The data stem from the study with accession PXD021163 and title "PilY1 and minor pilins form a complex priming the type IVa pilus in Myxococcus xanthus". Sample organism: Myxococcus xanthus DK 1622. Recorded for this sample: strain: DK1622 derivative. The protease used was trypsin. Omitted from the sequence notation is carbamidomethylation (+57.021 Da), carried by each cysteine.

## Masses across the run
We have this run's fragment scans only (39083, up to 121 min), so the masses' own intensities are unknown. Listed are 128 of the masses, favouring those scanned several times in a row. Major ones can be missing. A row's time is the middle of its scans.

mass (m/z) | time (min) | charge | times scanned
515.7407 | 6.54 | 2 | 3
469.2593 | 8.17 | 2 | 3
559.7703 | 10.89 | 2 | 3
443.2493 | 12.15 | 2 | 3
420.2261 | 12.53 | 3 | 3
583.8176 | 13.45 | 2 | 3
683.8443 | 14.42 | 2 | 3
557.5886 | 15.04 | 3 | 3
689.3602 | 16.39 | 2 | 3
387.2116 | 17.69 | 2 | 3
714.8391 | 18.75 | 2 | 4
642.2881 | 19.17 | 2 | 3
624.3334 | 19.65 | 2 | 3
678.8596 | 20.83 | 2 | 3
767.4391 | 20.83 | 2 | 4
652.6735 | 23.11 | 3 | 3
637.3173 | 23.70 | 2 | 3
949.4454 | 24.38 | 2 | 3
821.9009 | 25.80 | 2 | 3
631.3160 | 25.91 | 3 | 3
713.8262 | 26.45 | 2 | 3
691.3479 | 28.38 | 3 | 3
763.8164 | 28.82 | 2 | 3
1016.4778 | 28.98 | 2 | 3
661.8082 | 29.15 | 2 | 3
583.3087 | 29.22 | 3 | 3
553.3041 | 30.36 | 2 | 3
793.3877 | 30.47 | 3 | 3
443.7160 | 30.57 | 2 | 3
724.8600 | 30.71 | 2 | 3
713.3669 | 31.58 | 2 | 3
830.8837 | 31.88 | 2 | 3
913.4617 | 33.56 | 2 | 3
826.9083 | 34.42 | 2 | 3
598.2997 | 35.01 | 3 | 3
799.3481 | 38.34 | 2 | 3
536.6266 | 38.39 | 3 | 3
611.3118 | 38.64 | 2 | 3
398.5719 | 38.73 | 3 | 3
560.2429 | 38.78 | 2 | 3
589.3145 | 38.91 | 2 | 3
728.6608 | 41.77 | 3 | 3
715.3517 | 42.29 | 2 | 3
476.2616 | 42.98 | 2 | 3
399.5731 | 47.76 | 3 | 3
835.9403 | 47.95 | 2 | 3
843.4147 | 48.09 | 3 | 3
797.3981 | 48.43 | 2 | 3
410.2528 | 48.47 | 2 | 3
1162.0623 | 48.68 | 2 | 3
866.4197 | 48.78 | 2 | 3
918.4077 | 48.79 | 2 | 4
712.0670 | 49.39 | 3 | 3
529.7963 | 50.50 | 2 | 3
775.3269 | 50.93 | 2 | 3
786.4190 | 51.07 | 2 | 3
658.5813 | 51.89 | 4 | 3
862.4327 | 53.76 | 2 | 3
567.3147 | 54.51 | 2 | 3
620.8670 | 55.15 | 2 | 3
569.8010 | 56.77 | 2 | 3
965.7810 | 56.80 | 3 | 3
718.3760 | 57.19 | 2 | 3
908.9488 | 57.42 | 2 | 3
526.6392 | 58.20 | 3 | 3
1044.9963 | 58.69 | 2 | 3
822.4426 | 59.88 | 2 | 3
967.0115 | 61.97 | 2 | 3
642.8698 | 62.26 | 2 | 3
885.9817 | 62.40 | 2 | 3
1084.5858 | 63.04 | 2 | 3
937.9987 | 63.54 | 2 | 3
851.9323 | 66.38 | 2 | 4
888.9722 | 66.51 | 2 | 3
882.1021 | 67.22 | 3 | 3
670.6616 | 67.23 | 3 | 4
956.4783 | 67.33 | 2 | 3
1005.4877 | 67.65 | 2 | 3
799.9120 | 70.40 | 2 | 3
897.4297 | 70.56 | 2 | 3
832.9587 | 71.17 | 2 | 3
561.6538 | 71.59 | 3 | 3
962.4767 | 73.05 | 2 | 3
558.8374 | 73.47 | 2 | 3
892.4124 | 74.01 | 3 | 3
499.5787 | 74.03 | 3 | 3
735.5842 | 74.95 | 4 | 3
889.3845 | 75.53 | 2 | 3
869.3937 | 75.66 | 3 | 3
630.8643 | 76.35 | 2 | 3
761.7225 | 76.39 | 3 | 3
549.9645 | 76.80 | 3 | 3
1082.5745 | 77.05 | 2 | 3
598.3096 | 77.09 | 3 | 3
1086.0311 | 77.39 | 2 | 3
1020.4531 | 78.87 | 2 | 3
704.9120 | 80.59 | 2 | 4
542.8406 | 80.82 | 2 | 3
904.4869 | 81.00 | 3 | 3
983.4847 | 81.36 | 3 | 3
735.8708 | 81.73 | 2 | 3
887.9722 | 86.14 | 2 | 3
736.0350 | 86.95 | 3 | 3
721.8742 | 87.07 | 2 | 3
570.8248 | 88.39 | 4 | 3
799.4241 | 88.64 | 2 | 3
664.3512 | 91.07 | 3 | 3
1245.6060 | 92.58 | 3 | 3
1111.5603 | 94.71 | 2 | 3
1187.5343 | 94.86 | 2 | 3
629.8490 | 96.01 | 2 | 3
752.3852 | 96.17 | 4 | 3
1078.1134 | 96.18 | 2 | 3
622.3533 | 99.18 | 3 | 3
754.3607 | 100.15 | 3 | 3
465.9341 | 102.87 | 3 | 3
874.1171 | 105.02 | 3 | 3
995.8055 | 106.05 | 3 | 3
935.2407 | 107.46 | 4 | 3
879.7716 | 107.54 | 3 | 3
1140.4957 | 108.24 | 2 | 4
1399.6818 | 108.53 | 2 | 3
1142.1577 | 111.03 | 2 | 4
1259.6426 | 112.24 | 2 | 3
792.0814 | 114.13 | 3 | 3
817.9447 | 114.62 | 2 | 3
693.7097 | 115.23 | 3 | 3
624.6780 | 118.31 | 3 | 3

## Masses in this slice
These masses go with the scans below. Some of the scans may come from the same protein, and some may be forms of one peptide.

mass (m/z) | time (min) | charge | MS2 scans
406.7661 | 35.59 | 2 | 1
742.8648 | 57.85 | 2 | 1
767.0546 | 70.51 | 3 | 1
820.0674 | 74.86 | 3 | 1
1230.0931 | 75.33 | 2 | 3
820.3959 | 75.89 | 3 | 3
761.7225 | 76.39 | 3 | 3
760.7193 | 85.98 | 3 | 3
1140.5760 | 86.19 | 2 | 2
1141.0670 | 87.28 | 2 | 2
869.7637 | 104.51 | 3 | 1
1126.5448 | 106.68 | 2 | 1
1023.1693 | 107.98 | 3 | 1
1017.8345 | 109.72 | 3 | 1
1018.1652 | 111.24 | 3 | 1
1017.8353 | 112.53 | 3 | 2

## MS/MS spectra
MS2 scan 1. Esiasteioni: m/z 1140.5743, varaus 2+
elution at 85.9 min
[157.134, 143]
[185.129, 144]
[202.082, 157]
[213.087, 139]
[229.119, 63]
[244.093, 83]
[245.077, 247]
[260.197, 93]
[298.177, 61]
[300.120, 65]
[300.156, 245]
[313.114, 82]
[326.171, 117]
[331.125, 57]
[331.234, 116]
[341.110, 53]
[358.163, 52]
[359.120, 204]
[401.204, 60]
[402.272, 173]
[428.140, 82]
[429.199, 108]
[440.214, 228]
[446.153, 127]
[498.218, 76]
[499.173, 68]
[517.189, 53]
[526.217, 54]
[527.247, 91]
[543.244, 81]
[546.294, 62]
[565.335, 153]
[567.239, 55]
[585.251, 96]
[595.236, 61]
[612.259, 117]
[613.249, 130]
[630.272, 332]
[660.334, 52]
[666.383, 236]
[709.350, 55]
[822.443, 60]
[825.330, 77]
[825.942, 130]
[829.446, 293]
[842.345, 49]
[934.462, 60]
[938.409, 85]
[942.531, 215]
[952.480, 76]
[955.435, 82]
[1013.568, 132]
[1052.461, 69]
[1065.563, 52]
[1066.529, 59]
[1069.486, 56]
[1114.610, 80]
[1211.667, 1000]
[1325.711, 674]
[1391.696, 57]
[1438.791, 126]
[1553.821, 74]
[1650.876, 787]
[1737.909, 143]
First choice: ALDENSPDINPTALYTYAAIK
ID confidence: 99%
Competing matches: none
Source protein: Myo-inositol-1-phosphate synthase (MXAN_0452, Q1DF51)
What each peak is:
| m/z | ion |
|---|---|
| 157.134 | a2 |
| 185.129 | b2 |
| 202.082 | int(NS) |
| 213.087 | int(PD) |
| 229.119 | int(LD) |
| 244.093 | int(EN) |
| 245.077 | int(DE) |
| 260.197 | y2 |
| 300.120 | int(SPD) |
| 300.156 | b3 |
| 313.114 | int(ENS-H2O) |
| 326.171 | int(PDI) |
| 331.125 | int(ENS) |
| 331.234 | y3 |
| 341.110 | int(DEN-H2O) |
| 358.163 | int(LDE) |
| 359.120 | int(DEN) |
| 401.204 | a4 |
| 402.272 | y4 |
| 429.199 | b4 |
| 440.214 | int(PDIN) |
| 446.153 | int(DENS) |
| 526.217 | b5-NH3 |
| 543.244 | b5 |
| 546.294 | int(PTALY) |
| 565.335 | y5 |
| 612.259 | b6-H2O |
| 613.249 | b6-NH3 |
| 630.272 | b6 |
| 666.383 | y6 |
| 825.330 | b8-NH3 |
| 825.942 | y15^2 |
| 829.446 | y7 |
| 842.345 | b8 |
| 938.409 | b9-NH3 |
| 942.531 | y8 |
| 955.435 | b9 |
| 1013.568 | y9 |
| 1052.461 | b10-NH3 |
| 1069.486 | b10 |
| 1114.610 | y10 |
| 1211.667 | y11 |
| 1325.711 | y12 |
| 1438.791 | y13 |
| 1553.821 | y14 |
| 1650.876 | y15 |
| 1737.909 | y16 |

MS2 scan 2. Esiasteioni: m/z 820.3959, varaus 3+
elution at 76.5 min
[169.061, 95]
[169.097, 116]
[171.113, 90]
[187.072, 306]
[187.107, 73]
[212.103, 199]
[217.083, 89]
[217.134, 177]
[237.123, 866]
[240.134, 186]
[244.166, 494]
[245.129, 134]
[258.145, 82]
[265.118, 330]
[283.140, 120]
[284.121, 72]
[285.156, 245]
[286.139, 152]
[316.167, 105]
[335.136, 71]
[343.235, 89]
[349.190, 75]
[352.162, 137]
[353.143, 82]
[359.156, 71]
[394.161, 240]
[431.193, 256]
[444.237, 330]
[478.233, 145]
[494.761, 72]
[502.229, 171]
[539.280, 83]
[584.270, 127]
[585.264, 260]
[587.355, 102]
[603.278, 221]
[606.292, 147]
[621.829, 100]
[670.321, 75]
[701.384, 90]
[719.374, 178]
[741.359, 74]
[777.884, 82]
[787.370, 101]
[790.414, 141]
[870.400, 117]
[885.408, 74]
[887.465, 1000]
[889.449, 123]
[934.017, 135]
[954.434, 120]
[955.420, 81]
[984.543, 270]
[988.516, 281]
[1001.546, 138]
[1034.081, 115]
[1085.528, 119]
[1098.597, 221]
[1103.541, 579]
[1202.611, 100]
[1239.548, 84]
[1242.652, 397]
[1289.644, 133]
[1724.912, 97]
First choice: EGVPFAN(+0.98)ATPNASVDTPALQEMAK
ID confidence: 70%
Competing matches: other 30%
Source protein: Myo-inositol-1-phosphate synthase (MXAN_0452, Q1DF51), if the peptide is right
What each peak is:
| m/z | ion |
|---|---|
| 169.061 | b2-H2O |
| 187.072 | b2 |
| 258.145 | a3 |
| 283.140 | int(PNA) |
| 286.139 | b3 |
| 316.167 | int(PFA) |
| 349.190 | y3 |
| 359.156 | int(AN(+0.98)AT) |
| 431.193 | int(PFAN(+0.98)) |
| 444.237 | y8^2 |
| 478.233 | y4 |
| 494.761 | y9^2 |
| 502.229 | int(PFAN(+0.98)A) |
| 539.280 | int(PALQE) |
| 584.270 | int(PNASVD) |
| 603.278 | int(PFAN(+0.98)AT) |
| 606.292 | y5 |
| 670.321 | int(PALQEM) |
| 719.374 | y6 |
| 777.884 | y15-NH3^2 |
| 787.370 | b8 |
| 790.414 | y7 |
| 870.400 | b9-H2O |
| 887.465 | y8 |
| 988.516 | y9 |
| 1085.528 | y10-H2O |
| 1103.541 | y10 |
| 1202.611 | y11 |
| 1289.644 | y12 |

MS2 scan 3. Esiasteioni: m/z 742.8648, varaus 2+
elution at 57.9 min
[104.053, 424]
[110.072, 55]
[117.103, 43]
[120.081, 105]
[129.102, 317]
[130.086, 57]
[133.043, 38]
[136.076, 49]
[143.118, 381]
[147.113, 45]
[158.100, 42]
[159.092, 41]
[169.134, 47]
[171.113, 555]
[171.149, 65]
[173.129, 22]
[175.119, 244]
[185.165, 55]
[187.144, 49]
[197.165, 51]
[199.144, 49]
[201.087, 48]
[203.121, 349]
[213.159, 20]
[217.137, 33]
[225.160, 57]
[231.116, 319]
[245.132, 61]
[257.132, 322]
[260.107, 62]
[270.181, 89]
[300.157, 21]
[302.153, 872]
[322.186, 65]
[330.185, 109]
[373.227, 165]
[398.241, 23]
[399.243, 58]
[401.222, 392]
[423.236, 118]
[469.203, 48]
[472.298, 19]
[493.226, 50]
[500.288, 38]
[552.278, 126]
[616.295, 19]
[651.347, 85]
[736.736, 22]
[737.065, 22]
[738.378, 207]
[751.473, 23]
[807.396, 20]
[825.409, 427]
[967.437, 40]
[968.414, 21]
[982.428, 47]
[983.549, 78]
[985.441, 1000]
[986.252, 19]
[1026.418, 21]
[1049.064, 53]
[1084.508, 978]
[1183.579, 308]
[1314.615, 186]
First choice: AVMVVCSSVETFR
ID confidence: 99%
Competing matches: none
Source protein: Myo-inositol-1-phosphate synthase (MXAN_0452, Q1DF51)
What each peak is:
| m/z | ion |
|---|---|
| 104.053 | M immonium |
| 120.081 | F immonium |
| 133.043 | C(cam) immonium |
| 143.118 | a2 |
| 171.113 | b2 |
| 171.149 | int(VV-CO) |
| 175.119 | y1 |
| 199.144 | int(VV) |
| 203.121 | int(VM-CO) |
| 231.116 | int(VM) |
| 260.107 | int(VC) |
| 302.153 | b3 |
| 322.186 | y2 |
| 330.185 | int(VMV) |
| 373.227 | a4 |
| 401.222 | b4 |
| 423.236 | y3 |
| 472.298 | a5 |
| 493.226 | y8^2 |
| 500.288 | b5 |
| 552.278 | y4 |
| 651.347 | y5 |
| 738.378 | y6 |
| 807.396 | y7-H2O |
| 825.409 | y7 |
| 967.437 | y8-H2O |
| 968.414 | y8-NH3 |
| 985.441 | y8 |
| 1084.508 | y9 |
| 1183.579 | y10 |
| 1314.615 | y11 |

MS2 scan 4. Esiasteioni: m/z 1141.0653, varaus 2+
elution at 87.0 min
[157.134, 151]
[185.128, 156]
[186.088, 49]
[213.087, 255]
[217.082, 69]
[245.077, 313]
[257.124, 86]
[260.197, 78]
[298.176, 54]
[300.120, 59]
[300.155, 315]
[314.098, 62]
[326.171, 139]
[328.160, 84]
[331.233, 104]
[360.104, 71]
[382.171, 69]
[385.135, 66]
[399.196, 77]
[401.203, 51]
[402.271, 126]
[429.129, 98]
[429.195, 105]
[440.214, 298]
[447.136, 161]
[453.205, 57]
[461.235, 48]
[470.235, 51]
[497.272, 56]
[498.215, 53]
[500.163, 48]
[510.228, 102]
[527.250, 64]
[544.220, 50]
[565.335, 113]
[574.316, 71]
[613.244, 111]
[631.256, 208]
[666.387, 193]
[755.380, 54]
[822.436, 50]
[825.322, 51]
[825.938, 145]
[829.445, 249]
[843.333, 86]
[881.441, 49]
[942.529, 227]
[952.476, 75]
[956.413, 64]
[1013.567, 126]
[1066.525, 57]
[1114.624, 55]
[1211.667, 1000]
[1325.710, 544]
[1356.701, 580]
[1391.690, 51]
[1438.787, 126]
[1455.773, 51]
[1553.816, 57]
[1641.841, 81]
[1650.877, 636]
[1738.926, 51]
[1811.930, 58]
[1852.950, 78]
Relative to scan 1, the neutral mass is about 0.98 Da heavier. The peaks in common include that scan's y9, y10, y11, y12, y13, y14, y15 and y15^2. Shifted by that mass: that scan's b5 to 544.220, b6 to 631.256, b8 to 843.333, b9 to 956.413.
First choice: ALDEN(+0.98)SPDINPTALYTYAAIK
ID confidence: 99%
Competing matches: none
Source protein: Myo-inositol-1-phosphate synthase (MXAN_0452, Q1DF51)
What each peak is:
| m/z | ion |
|---|---|
| 157.134 | a2 |
| 185.128 | b2 |
| 213.087 | int(PD) |
| 217.082 | int(DE-CO) |
| 245.077 | int(DE) |
| 260.197 | y2 |
| 300.120 | int(N(+0.98)SP) |
| 300.155 | b3 |
| 326.171 | int(PDI) |
| 331.233 | y3 |
| 360.104 | int(DEN(+0.98)) |
| 401.203 | a4 |
| 402.271 | y4 |
| 429.195 | b4 |
| 440.214 | int(PDIN) |
| 447.136 | int(DEN(+0.98)S) |
| 544.220 | b5 |
| 565.335 | y5 |
| 613.244 | b6-H2O |
| 631.256 | b6 |
| 666.387 | y6 |
| 825.322 | b8-H2O |
| 825.938 | y15^2 |
| 829.445 | y7 |
| 843.333 | b8 |
| 942.529 | y8 |
| 956.413 | b9 |
| 1013.567 | y9 |
| 1114.624 | y10 |
| 1211.667 | y11 |
| 1325.710 | y12 |
| 1438.787 | y13 |
| 1553.816 | y14 |
| 1650.877 | y15 |
| 1852.950 | y17 |

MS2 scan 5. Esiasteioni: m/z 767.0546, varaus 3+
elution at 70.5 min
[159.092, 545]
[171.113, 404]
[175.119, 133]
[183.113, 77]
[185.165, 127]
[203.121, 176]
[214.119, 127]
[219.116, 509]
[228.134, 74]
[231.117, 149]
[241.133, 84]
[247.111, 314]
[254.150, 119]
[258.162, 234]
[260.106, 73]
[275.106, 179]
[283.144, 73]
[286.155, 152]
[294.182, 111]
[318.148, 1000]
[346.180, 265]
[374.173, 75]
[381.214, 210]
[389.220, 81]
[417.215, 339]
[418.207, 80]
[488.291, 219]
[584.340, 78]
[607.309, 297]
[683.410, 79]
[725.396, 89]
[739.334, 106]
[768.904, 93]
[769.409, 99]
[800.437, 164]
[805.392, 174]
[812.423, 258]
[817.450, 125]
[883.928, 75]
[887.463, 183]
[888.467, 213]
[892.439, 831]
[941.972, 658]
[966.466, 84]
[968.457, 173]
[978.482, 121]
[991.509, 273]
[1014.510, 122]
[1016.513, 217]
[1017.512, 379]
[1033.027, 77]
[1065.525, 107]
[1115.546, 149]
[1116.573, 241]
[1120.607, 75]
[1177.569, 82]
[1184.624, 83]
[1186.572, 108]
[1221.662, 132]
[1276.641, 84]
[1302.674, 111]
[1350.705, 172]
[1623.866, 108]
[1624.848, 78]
First choice: AVM(+15.99)VVCSSVETFRPLPESFK
ID confidence: 99%
Competing matches: none
Source protein: Myo-inositol-1-phosphate synthase (MXAN_0452, Q1DF51)
What each peak is:
| m/z | ion |
|---|---|
| 171.113 | b2 |
| 219.116 | int(VM(+15.99)-CO) |
| 247.111 | int(VM(+15.99)) |
| 254.150 | b3-CH4SO |
| 260.106 | int(VC) |
| 294.182 | y2 |
| 318.148 | b3 |
| 346.180 | int(VM(+15.99)V) |
| 381.214 | y3 |
| 389.220 | a4 |
| 417.215 | b4 |
| 607.309 | y5 |
| 725.396 | y12^2 |
| 768.904 | y13^2 |
| 769.409 | y13^2 M+1 |
| 812.423 | y14^2 |
| 817.450 | y7 |
| 883.928 | y15-NH3^2 |
| 892.439 | y15^2 |
| 941.972 | y16^2 |
| 991.509 | y17^2 |
| 1115.546 | b11-CH4SO |
| 1120.607 | y9 |
| 1221.662 | y10 |
| 1350.705 | y11 |

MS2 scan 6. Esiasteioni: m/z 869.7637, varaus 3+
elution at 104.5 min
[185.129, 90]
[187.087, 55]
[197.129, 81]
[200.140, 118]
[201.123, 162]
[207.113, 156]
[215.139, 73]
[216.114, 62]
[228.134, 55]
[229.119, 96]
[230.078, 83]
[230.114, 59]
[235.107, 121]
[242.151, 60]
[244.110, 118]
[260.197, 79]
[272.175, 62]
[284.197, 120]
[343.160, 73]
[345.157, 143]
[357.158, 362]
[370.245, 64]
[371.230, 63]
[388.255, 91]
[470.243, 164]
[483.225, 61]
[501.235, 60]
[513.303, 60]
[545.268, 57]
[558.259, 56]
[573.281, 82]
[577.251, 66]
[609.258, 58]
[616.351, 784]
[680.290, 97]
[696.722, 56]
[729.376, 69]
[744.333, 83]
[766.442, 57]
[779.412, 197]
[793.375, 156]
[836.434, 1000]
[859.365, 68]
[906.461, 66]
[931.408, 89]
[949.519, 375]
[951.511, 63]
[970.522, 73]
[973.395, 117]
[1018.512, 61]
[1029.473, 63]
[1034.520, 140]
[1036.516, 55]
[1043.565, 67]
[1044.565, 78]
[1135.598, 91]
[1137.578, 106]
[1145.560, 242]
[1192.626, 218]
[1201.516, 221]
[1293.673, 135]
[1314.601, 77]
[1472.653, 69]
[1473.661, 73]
First choice: GDAKEGWDNIDITGWLGYPMQIK
ID confidence: 90%
Competing matches: none
Source protein: Myo-inositol-1-phosphate synthase (MXAN_0452, Q1DF51)
What each peak is:
| m/z | ion |
|---|---|
| 197.129 | int(IT-H2O) |
| 200.140 | int(AK) |
| 201.123 | int(ID-CO) |
| 215.139 | int(IT) |
| 216.114 | int(GW-CO) |
| 228.134 | int(NI) |
| 229.119 | int(ID) |
| 230.078 | int(DN) |
| 242.151 | int(QI) |
| 244.110 | int(GW) |
| 260.197 | y2 |
| 343.160 | int(DNI) |
| 345.157 | int(TGW) |
| 357.158 | int(PMQ) |
| 370.245 | y3-H2O |
| 371.230 | y3-NH3 |
| 388.255 | y3 |
| 470.243 | int(PMQI) |
| 483.225 | b5-H2O |
| 501.235 | b5 |
| 558.259 | b6 |
| 616.351 | y5 |
| 744.333 | b7 |
| 779.412 | y6 |
| 836.434 | y7 |
| 859.365 | b8 |
| 949.519 | y8 |
| 973.395 | b9 |
| 1135.598 | y9 |
| 1192.626 | y10 |
| 1201.516 | b11 |
| 1293.673 | y11 |
| 1314.601 | b12 |
| 1472.653 | b14 |
| 1473.661 | b14 M+1 |

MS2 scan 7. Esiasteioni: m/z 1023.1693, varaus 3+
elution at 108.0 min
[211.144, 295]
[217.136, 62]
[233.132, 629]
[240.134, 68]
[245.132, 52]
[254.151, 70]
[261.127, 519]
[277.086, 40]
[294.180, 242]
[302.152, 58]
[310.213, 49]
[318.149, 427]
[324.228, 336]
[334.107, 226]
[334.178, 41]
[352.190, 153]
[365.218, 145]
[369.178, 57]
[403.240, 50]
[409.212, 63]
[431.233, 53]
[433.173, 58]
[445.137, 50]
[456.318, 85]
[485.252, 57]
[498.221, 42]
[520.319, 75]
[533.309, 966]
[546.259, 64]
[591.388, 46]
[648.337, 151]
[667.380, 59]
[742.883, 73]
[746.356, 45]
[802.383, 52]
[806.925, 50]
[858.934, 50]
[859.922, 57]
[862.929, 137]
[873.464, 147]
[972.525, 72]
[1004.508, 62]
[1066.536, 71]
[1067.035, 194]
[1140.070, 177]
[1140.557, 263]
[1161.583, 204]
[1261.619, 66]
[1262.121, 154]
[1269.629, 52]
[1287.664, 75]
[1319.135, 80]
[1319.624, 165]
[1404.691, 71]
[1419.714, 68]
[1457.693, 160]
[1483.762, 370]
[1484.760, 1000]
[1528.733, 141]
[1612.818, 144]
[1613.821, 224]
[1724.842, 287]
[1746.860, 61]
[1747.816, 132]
First choice: M(+15.99)LGLDGWFSTNILGNRDGEVLDDPAAFK
ID confidence: 90%
Competing matches: none
Source protein: Myo-inositol-1-phosphate synthase (MXAN_0452, Q1DF51)
What each peak is:
| m/z | ion |
|---|---|
| 233.132 | a2 |
| 240.134 | int(PAA) |
| 254.151 | b3-CH4SO |
| 261.127 | b2 |
| 294.180 | y2 |
| 318.149 | b3 |
| 365.218 | y3 |
| 403.240 | a4 |
| 431.233 | b4 |
| 533.309 | y5 |
| 546.259 | b5 |
| 648.337 | y6 |
| 802.383 | y15^2 |
| 858.934 | y16^2 |
| 1066.536 | y20^2 |
| 1140.070 | y21^2 |
| 1161.583 | y11 |
| 1261.619 | y23^2 |
| 1262.121 | y23^2 M+1 |
| 1319.135 | y24^2 |
| 1528.733 | y14-H2O |

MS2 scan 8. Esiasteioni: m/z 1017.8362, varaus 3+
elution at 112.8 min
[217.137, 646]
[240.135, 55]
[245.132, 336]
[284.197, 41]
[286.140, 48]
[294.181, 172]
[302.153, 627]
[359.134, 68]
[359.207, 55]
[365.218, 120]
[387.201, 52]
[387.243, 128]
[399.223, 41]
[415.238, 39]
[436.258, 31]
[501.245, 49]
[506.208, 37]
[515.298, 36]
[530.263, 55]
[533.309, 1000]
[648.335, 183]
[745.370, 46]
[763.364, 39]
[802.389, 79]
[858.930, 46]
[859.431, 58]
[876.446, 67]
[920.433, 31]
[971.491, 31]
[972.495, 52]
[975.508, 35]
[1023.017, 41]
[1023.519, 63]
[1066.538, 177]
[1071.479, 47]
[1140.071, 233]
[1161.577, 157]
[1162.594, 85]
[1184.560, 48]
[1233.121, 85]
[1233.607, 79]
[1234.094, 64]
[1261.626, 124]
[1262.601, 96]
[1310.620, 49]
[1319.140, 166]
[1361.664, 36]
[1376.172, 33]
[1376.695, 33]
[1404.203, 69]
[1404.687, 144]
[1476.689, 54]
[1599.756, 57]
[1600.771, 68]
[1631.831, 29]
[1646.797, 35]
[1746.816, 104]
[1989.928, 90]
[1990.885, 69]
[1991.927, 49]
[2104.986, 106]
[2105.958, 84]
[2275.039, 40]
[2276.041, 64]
Compared with scan 7, this peptide measures about 16.00 Da lighter. The peaks in common include scan 7's y6, y11, y15^2, y16^2, y20^2, y21^2, y23^2 and y24^2. Shifted by that mass: that scan's b2 to 245.132, b3 to 302.153, b4 to 415.238, b5 to 530.263.
First choice: MLGLDGWFSTNILGNRDGEVLDDPAAFK
ID confidence: 99%
Competing matches: none
Source protein: Myo-inositol-1-phosphate synthase (MXAN_0452, Q1DF51)
What each peak is:
| m/z | ion |
|---|---|
| 217.137 | a2 |
| 240.135 | int(PAA) |
| 245.132 | b2 |
| 284.197 | int(LGL) |
| 286.140 | int(GLD) |
| 294.181 | y2 |
| 302.153 | b3 |
| 359.134 | int(DGW) |
| 365.218 | y3 |
| 387.201 | int(PAAF) |
| 387.243 | a4 |
| 399.223 | int(LGLD) |
| 415.238 | b4 |
| 436.258 | y4 |
| 530.263 | b5 |
| 533.309 | y5 |
| 648.335 | y6 |
| 763.364 | y7 |
| 802.389 | y15^2 |
| 858.930 | y16^2 |
| 859.431 | y16^2 M+1 |
| 876.446 | y8 |
| 920.433 | b8 |
| 972.495 | y18^2 |
| 975.508 | y9 |
| 1023.017 | y19^2 |
| 1023.519 | y19^2 M+1 |
| 1066.538 | y20^2 |
| 1140.071 | y21^2 |
| 1161.577 | y11 |
| 1233.121 | y22^2 |
| 1261.626 | y23^2 |
| 1310.620 | y24-NH3^2 |
| 1319.140 | y24^2 |

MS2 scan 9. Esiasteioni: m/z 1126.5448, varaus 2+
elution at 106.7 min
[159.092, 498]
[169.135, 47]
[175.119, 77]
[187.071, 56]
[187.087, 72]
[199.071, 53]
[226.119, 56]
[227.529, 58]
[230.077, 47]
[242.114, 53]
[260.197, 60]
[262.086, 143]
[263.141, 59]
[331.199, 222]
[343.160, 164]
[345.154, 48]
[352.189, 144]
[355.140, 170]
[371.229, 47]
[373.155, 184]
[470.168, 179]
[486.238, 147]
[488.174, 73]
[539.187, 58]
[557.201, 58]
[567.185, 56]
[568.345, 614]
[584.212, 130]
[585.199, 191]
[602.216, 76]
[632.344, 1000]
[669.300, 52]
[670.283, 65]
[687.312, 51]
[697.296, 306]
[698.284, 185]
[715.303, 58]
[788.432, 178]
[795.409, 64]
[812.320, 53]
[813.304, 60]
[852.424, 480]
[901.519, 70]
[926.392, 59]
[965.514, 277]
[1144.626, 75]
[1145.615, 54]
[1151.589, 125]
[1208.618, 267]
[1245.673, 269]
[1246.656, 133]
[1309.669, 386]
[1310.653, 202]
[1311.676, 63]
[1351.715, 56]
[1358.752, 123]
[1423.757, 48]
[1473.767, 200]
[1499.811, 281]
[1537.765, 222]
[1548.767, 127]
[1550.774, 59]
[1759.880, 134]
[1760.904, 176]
First choice: EGWDNIDITGWLGYPM(+15.99)QIK
ID confidence: 99%
Competing matches: none
Source protein: Myo-inositol-1-phosphate synthase (MXAN_0452, Q1DF51)
What each peak is:
| m/z | ion |
|---|---|
| 159.092 | W immonium |
| 187.071 | b2 |
| 230.077 | int(DN) |
| 260.197 | y2 |
| 343.160 | int(DNI) |
| 345.154 | a3 |
| 355.140 | b3-H2O |
| 371.229 | y3-NH3 |
| 373.155 | b3 |
| 470.168 | b4-H2O |
| 486.238 | int(PM(+15.99)QI) |
| 488.174 | b4 |
| 568.345 | y5-CH4SO |
| 584.212 | b5-H2O |
| 585.199 | b5-NH3 |
| 602.216 | b5 |
| 632.344 | y5 |
| 687.312 | a6 |
| 697.296 | b6-H2O |
| 698.284 | b6-NH3 |
| 715.303 | b6 |
| 788.432 | y7-CH4SO |
| 795.409 | y6 |
| 812.320 | b7-H2O |
| 813.304 | b7-NH3 |
| 852.424 | y7 |
| 901.519 | y8-CH4SO |
| 926.392 | b8-NH3 |
| 965.514 | y8 |
| 1151.589 | y9 |
| 1208.618 | y10 |
| 1309.669 | y11 |
| 1358.752 | y12-CH4SO |
| 1473.767 | y13-CH4SO |
| 1537.765 | y13 |

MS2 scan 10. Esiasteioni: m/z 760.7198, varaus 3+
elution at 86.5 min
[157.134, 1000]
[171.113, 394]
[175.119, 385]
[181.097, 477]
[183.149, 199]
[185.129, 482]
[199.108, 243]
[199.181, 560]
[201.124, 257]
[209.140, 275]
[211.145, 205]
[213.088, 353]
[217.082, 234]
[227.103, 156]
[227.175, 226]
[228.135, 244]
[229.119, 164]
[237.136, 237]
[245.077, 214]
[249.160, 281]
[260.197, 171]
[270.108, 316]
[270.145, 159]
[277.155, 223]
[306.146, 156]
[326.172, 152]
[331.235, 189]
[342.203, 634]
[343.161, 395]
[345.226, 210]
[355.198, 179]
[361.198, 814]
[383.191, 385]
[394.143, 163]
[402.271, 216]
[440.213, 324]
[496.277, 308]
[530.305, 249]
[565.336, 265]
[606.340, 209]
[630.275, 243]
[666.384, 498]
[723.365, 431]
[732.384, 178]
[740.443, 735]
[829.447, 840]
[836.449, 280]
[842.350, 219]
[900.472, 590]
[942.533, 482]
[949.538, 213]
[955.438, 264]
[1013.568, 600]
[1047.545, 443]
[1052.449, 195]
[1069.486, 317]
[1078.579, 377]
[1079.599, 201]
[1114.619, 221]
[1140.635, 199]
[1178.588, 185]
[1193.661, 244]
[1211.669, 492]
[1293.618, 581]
The same neutral mass as scan 1, at another charge. Shared peaks include that scan's y4, y5, y6, y7, y8, y9, y10 and y11.
First choice: ALDENSPDINPTALYTYAAIK
ID confidence: 99%
Competing matches: none
Source protein: Myo-inositol-1-phosphate synthase (MXAN_0452, Q1DF51)
What each peak is:
| m/z | ion |
|---|---|
| 157.134 | a2 |
| 185.129 | b2 |
| 260.197 | y2 |
| 270.145 | int(PTA) |
| 306.146 | int(YAA) |
| 326.172 | int(PDI) |
| 331.235 | y3 |
| 343.161 | int(DIN) |
| 402.271 | y4 |
| 440.213 | int(PDIN) |
| 565.336 | y5 |
| 606.340 | y11^2 |
| 630.275 | b6 |
| 666.384 | y6 |
| 829.447 | y7 |
| 842.350 | b8 |
| 942.533 | y8 |
| 955.438 | b9 |
| 1013.568 | y9 |
| 1052.449 | b10-NH3 |
| 1069.486 | b10 |
| 1114.619 | y10 |
| 1193.661 | y11-H2O |
| 1211.669 | y11 |

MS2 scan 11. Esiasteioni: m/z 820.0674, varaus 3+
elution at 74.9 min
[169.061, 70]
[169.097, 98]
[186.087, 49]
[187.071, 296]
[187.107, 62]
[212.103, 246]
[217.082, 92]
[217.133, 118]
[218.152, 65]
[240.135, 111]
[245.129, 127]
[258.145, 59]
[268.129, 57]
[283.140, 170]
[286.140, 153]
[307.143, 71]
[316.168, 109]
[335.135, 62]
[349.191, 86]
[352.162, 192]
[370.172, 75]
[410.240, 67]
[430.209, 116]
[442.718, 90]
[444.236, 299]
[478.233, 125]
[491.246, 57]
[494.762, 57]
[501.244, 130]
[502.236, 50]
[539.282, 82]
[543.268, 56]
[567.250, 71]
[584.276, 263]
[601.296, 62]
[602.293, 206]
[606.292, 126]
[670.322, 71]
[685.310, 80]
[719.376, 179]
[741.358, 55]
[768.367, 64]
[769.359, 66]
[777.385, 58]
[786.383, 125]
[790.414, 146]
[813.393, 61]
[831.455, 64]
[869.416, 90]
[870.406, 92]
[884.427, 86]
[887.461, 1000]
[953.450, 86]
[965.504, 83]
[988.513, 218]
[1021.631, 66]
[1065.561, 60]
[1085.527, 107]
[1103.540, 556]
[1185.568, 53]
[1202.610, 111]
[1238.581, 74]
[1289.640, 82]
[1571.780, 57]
First choice: EGVPFANATPNASVDTPALQEMAK
ID confidence: 99%
Competing matches: none
Source protein: Myo-inositol-1-phosphate synthase (MXAN_0452, Q1DF51)
What each peak is:
| m/z | ion |
|---|---|
| 169.061 | b2-H2O |
| 169.097 | int(PA) |
| 186.087 | int(AN) |
| 187.071 | b2 |
| 187.107 | int(SV) |
| 212.103 | int(PN) |
| 217.082 | int(DT) |
| 217.133 | int(PF-CO) |
| 218.152 | y2 |
| 245.129 | int(PF) |
| 258.145 | a3 |
| 268.129 | b3-H2O |
| 283.140 | int(PNA) |
| 286.140 | b3 |
| 316.168 | int(PFA) |
| 349.191 | y3 |
| 370.172 | int(PNAS) |
| 410.240 | int(PALQ) |
| 430.209 | int(PFAN) |
| 444.236 | y8^2 |
| 478.233 | y4 |
| 494.762 | y9^2 |
| 501.244 | int(PFANA) |
| 502.236 | int(LQEM) |
| 539.282 | int(PALQE) |
| 543.268 | y10-H2O^2 |
| 601.296 | b6 |
| 602.293 | int(PFANAT) |
| 606.292 | y5 |
| 670.322 | int(PALQEM) |
| 719.376 | y6 |
| 768.367 | b8-H2O |
| 769.359 | b8-NH3 |
| 777.385 | y15-H2O^2 |
| 786.383 | b8 |
| 790.414 | y7 |
| 869.416 | b9-H2O |
| 870.406 | b9-NH3 |
| 887.461 | y8 |
| 988.513 | y9 |
| 1085.527 | y10-H2O |
| 1103.540 | y10 |
| 1202.610 | y11 |
| 1238.581 | b13-H2O |
| 1289.640 | y12 |
| 1571.780 | y15 |

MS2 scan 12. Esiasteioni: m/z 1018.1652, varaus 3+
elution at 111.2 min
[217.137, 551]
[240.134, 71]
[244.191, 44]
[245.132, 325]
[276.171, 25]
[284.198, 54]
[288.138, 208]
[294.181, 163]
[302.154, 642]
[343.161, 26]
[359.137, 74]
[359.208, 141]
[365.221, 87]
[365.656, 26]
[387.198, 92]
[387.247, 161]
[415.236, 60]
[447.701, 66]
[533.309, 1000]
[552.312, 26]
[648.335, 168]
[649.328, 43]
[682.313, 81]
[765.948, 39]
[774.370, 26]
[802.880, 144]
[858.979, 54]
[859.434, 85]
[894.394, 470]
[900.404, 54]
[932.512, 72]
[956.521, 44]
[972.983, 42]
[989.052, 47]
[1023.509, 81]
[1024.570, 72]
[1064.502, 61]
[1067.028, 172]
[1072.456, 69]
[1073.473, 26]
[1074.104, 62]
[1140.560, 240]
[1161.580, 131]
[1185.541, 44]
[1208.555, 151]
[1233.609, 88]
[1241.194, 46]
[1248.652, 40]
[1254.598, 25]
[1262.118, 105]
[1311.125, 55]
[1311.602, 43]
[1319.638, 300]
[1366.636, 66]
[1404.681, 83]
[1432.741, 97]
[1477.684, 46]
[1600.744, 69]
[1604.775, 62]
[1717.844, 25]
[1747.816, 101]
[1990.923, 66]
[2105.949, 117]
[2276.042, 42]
Relative to scan 8, this peptide measures about 0.99 Da heavier. Shared peaks include that scan's b2, b3, b4, y2, y3, y5, y6 and y11. Moved by the same mass, divided by the ion's charge: that scan's y15^2 to 802.880, y16^2 to 859.434, y18^2 to 972.983, y19^2 to 1023.509, y20^2 to 1067.028.
First choice: MLGLDGWFSTNILGN(+0.98)RDGEVLDDPAAFK
ID confidence: 95%
Competing matches: none
Source protein: Myo-inositol-1-phosphate synthase (MXAN_0452, Q1DF51)
What each peak is:
| m/z | ion |
|---|---|
| 217.137 | a2 |
| 240.134 | int(PAA) |
| 245.132 | b2 |
| 276.171 | y2-H2O |
| 284.198 | int(LGL) |
| 294.181 | y2 |
| 302.154 | b3 |
| 343.161 | int(GLDG) |
| 359.137 | int(DGW) |
| 365.221 | y3 |
| 415.236 | b4 |
| 533.309 | y5 |
| 648.335 | y6 |
| 774.370 | y14^2 |
| 802.880 | y15^2 |
| 859.434 | y16^2 |
| 972.983 | y18^2 |
| 1023.509 | y19^2 |
| 1067.028 | y20^2 |
| 1140.560 | y21^2 |
| 1161.580 | y11 |
| 1233.609 | y22^2 |
| 1262.118 | y23^2 |
| 1311.125 | y24-NH3^2 |
| 1319.638 | y24^2 |
| 1404.681 | y26^2 |
| 1604.775 | y15 |
| 1717.844 | y16 |

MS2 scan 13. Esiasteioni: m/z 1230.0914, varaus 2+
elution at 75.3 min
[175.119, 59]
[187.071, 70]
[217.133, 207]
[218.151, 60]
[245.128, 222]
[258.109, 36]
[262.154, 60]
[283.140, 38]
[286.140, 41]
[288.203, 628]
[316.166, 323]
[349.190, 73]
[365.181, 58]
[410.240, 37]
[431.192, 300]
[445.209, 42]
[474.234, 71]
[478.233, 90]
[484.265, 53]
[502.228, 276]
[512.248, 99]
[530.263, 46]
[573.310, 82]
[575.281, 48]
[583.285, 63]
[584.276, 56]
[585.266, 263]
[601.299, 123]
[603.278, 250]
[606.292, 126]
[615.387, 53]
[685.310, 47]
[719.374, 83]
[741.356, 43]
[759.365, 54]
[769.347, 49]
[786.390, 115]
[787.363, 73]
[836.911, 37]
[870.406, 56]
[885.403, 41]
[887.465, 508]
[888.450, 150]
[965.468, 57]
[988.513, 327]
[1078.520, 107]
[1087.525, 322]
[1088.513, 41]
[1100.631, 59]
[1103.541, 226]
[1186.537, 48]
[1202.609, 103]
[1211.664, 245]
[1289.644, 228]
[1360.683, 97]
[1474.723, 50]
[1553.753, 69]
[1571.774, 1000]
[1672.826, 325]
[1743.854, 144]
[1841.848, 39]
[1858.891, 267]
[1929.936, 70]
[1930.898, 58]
Compared with scan 11, the neutral mass is about 0.99 Da heavier. Shared peaks include scan 11's y5, y6, y8, y9, y10, y11, y12 and y15. Moved by the same mass: that scan's b8 to 787.363.
First choice: EGVPFAN(+0.98)ATPNASVDTPALQEMAK
ID confidence: 99%
Competing matches: none
Source protein: Myo-inositol-1-phosphate synthase (MXAN_0452, Q1DF51)
What each peak is:
| m/z | ion |
|---|---|
| 187.071 | b2 |
| 217.133 | int(PF-CO) |
| 218.151 | y2 |
| 245.128 | int(PF) |
| 258.109 | int(QE) |
| 283.140 | int(PNA) |
| 286.140 | b3 |
| 316.166 | int(PFA) |
| 349.190 | y3 |
| 365.181 | b4-H2O |
| 410.240 | int(PALQ) |
| 431.192 | int(PFAN(+0.98)) |
| 478.233 | y4 |
| 502.228 | int(PFAN(+0.98)A) |
| 512.248 | b5-H2O |
| 530.263 | b5 |
| 583.285 | b6-H2O |
| 601.299 | b6 |
| 603.278 | int(PFAN(+0.98)AT) |
| 606.292 | y5 |
| 719.374 | y6 |
| 759.365 | a8 |
| 769.347 | b8-H2O |
| 786.390 | y15^2 |
| 787.363 | b8 |
| 836.911 | y16^2 |
| 870.406 | b9-H2O |
| 887.465 | y8 |
| 965.468 | y19^2 |
| 988.513 | y9 |
| 1078.520 | y21-H2O^2 |
| 1087.525 | y21^2 |
| 1103.541 | y10 |
| 1202.609 | y11 |
| 1289.644 | y12 |
| 1360.683 | y13 |
| 1474.723 | y14 |
| 1553.753 | y15-H2O |
| 1571.774 | y15 |
| 1672.826 | y16 |
| 1743.854 | y17 |
| 1841.848 | y18-NH3 |
| 1858.891 | y18 |
| 1929.936 | y19 |

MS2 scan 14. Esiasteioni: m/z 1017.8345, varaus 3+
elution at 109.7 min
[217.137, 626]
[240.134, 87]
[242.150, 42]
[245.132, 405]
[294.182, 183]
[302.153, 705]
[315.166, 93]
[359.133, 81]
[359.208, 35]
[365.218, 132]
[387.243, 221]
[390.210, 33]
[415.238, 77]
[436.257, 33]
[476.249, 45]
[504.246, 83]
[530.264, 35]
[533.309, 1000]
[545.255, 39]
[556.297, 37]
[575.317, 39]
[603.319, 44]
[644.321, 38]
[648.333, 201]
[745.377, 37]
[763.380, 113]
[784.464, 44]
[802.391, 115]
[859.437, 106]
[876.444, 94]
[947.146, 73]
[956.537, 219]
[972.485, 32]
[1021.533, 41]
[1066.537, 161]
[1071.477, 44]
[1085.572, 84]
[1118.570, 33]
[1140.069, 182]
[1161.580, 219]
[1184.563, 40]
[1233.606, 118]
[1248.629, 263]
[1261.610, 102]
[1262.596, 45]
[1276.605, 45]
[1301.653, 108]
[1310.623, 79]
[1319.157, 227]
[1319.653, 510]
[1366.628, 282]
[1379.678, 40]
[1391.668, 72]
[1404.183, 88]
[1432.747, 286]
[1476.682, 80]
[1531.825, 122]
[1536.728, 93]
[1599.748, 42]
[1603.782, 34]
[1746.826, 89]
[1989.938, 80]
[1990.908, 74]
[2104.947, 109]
The same precursor as scan 8, but 3 min earlier. Recurring here: that scan's y5, y6, y8, y11, y15^2, y20^2, y21^2 and y23^2.
First choice: MLGLDGWFSTNILGNRDGEVLDDPAAFK
ID confidence: 99%
Competing matches: none
Source protein: Myo-inositol-1-phosphate synthase (MXAN_0452, Q1DF51)
What each peak is:
| m/z | ion |
|---|---|
| 217.137 | a2 |
| 240.134 | int(PAA) |
| 245.132 | b2 |
| 294.182 | y2 |
| 302.153 | b3 |
| 359.133 | int(DGW) |
| 365.218 | y3 |
| 387.243 | a4 |
| 415.238 | b4 |
| 436.257 | y4 |
| 530.264 | b5 |
| 533.309 | y5 |
| 648.333 | y6 |
| 802.391 | y15^2 |
| 876.444 | y8 |
| 1066.537 | y20^2 |
| 1140.069 | y21^2 |
| 1161.580 | y11 |
| 1261.610 | y23^2 |
| 1276.605 | y12 |
| 1310.623 | y24-NH3^2 |
| 1404.183 | y26^2 |
| 1603.782 | y15 |
Apparently also in the isolation window: EVAGFVLAYEPVWAIGTGR/2 at m/z 1018.04, with y4 390.210, b5 504.246, b6 603.319, y9 956.537, y10 1085.572, y14 1531.825

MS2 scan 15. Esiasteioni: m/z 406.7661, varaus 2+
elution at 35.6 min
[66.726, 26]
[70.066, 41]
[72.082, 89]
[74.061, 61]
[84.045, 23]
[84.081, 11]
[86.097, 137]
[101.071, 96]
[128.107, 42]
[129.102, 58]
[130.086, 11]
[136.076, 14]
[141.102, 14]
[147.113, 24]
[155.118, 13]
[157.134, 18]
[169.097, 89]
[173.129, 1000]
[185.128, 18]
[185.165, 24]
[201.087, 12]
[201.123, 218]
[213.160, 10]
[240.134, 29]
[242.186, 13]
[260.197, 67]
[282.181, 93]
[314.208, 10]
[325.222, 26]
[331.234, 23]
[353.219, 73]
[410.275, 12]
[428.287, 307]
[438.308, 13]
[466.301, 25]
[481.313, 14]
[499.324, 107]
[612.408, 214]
First choice: TVIAPALK
ID confidence: 99%
Competing matches: none
Source protein: Myo-inositol-1-phosphate synthase (MXAN_0452, Q1DF51)
What each peak is:
| m/z | ion |
|---|---|
| 70.066 | P immonium |
| 72.082 | V immonium |
| 74.061 | a1 |
| 84.081 | K-NH3 immonium |
| 86.097 | L/I immonium |
| 129.102 | y1-H2O |
| 130.086 | y1-NH3 |
| 141.102 | int(AP-CO) |
| 147.113 | y1 |
| 157.134 | int(IA-CO) |
| 169.097 | int(AP) |
| 173.129 | a2 |
| 185.128 | int(IA) |
| 185.165 | int(VI-CO) |
| 201.123 | b2 |
| 213.160 | int(VI) |
| 240.134 | int(APA) |
| 242.186 | y2-H2O |
| 260.197 | y2 |
| 282.181 | int(IAP) |
| 314.208 | b3 |
| 331.234 | y3 |
| 353.219 | int(IAPA) |
| 410.275 | y4-H2O |
| 428.287 | y4 |
| 499.324 | y5 |
| 612.408 | y6 |

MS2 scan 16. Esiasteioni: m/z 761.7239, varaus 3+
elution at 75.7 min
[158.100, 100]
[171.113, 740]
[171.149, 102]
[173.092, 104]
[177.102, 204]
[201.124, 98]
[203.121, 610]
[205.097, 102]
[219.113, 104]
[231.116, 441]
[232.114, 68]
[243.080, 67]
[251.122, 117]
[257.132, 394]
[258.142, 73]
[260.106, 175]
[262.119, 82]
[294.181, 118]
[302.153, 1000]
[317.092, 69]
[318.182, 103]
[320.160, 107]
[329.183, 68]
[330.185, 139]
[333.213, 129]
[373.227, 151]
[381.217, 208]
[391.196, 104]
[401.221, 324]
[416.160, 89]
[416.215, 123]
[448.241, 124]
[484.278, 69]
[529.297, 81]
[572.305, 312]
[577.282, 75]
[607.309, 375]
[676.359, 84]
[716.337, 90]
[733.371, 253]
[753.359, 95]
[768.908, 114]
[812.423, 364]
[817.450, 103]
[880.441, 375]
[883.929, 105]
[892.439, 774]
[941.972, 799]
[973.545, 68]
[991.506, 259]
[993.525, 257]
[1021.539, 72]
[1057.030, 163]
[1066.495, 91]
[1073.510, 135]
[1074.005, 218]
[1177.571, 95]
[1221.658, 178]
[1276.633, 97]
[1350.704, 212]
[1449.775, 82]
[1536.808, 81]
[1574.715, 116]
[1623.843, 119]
Against scan 5, this peptide measures about 15.99 Da lighter. The peaks in common include that scan's y7, y10, y11, y13^2, y14^2, y15^2, y16^2 and y17^2. Moved by the same mass: scan 5's b3 to 302.153, b4 to 401.221.
First choice: AVMVVCSSVETFRPLPESFK
ID confidence: 99%
Competing matches: none
Source protein: Myo-inositol-1-phosphate synthase (MXAN_0452, Q1DF51)
What each peak is:
| m/z | ion |
|---|---|
| 171.113 | b2 |
| 203.121 | int(VM-CO) |
| 231.116 | int(VM) |
| 260.106 | int(VC) |
| 294.181 | y2 |
| 302.153 | b3 |
| 330.185 | int(VMV) |
| 373.227 | a4 |
| 381.217 | y3 |
| 401.221 | b4 |
| 607.309 | y5 |
| 768.908 | y13^2 |
| 812.423 | y14^2 |
| 817.450 | y7 |
| 883.929 | y15-NH3^2 |
| 892.439 | y15^2 |
| 941.972 | y16^2 |
| 973.545 | y8 |
| 991.506 | y17^2 |
| 1057.030 | y18^2 |
| 1221.658 | y10 |
| 1350.704 | y11 |
| 1449.775 | y12 |
| 1536.808 | y13 |
| 1623.843 | y14 |

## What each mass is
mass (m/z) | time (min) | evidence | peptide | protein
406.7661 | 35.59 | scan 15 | TVIAPALK | Myo-inositol-1-phosphate synthase (Q1DF51)
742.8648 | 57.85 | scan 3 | AVMVVCSSVETFR | Myo-inositol-1-phosphate synthase (Q1DF51)
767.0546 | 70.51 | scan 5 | AVM(+15.99)VVCSSVETFRPLPESFK | Myo-inositol-1-phosphate synthase (Q1DF51)
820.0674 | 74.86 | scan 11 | EGVPFANATPNASVDTPALQEMAK | Myo-inositol-1-phosphate synthase (Q1DF51)
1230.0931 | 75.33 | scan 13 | EGVPFAN(+0.98)ATPNASVDTPALQEMAK | Myo-inositol-1-phosphate synthase (Q1DF51)
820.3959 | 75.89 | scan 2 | EGVPFAN(+0.98)ATPNASVDTPALQEMAK (uncertain) | Myo-inositol-1-phosphate synthase (Q1DF51), if the peptide is right
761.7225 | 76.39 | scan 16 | AVMVVCSSVETFRPLPESFK | Myo-inositol-1-phosphate synthase (Q1DF51)
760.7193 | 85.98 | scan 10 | ALDENSPDINPTALYTYAAIK | Myo-inositol-1-phosphate synthase (Q1DF51)
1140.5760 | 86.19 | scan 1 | ALDENSPDINPTALYTYAAIK | Myo-inositol-1-phosphate synthase (Q1DF51)
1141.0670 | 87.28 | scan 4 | ALDEN(+0.98)SPDINPTALYTYAAIK | Myo-inositol-1-phosphate synthase (Q1DF51)
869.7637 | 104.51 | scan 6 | GDAKEGWDNIDITGWLGYPMQIK | Myo-inositol-1-phosphate synthase (Q1DF51)
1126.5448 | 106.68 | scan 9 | EGWDNIDITGWLGYPM(+15.99)QIK | Myo-inositol-1-phosphate synthase (Q1DF51)
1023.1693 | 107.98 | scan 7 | M(+15.99)LGLDGWFSTNILGNRDGEVLDDPAAFK | Myo-inositol-1-phosphate synthase (Q1DF51)
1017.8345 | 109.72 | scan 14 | MLGLDGWFSTNILGNRDGEVLDDPAAFK | Myo-inositol-1-phosphate synthase (Q1DF51)
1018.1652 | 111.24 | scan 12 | MLGLDGWFSTNILGN(+0.98)RDGEVLDDPAAFK | Myo-inositol-1-phosphate synthase (Q1DF51)
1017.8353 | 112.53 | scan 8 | MLGLDGWFSTNILGNRDGEVLDDPAAFK | Myo-inositol-1-phosphate synthase (Q1DF51)

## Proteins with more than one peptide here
- Scans 1, 3, 4, 5, 6, 7, 8, 9, 10, 11, 12, 13, 14, 15 and 16: 8 peptides of Myo-inositol-1-phosphate synthase (MXAN_0452, Q1DF51). These scans cover residues 163-182, 190-234, 254-261, 264-291 and 330-352 of its 444 residues. Scan 2 may belong here too.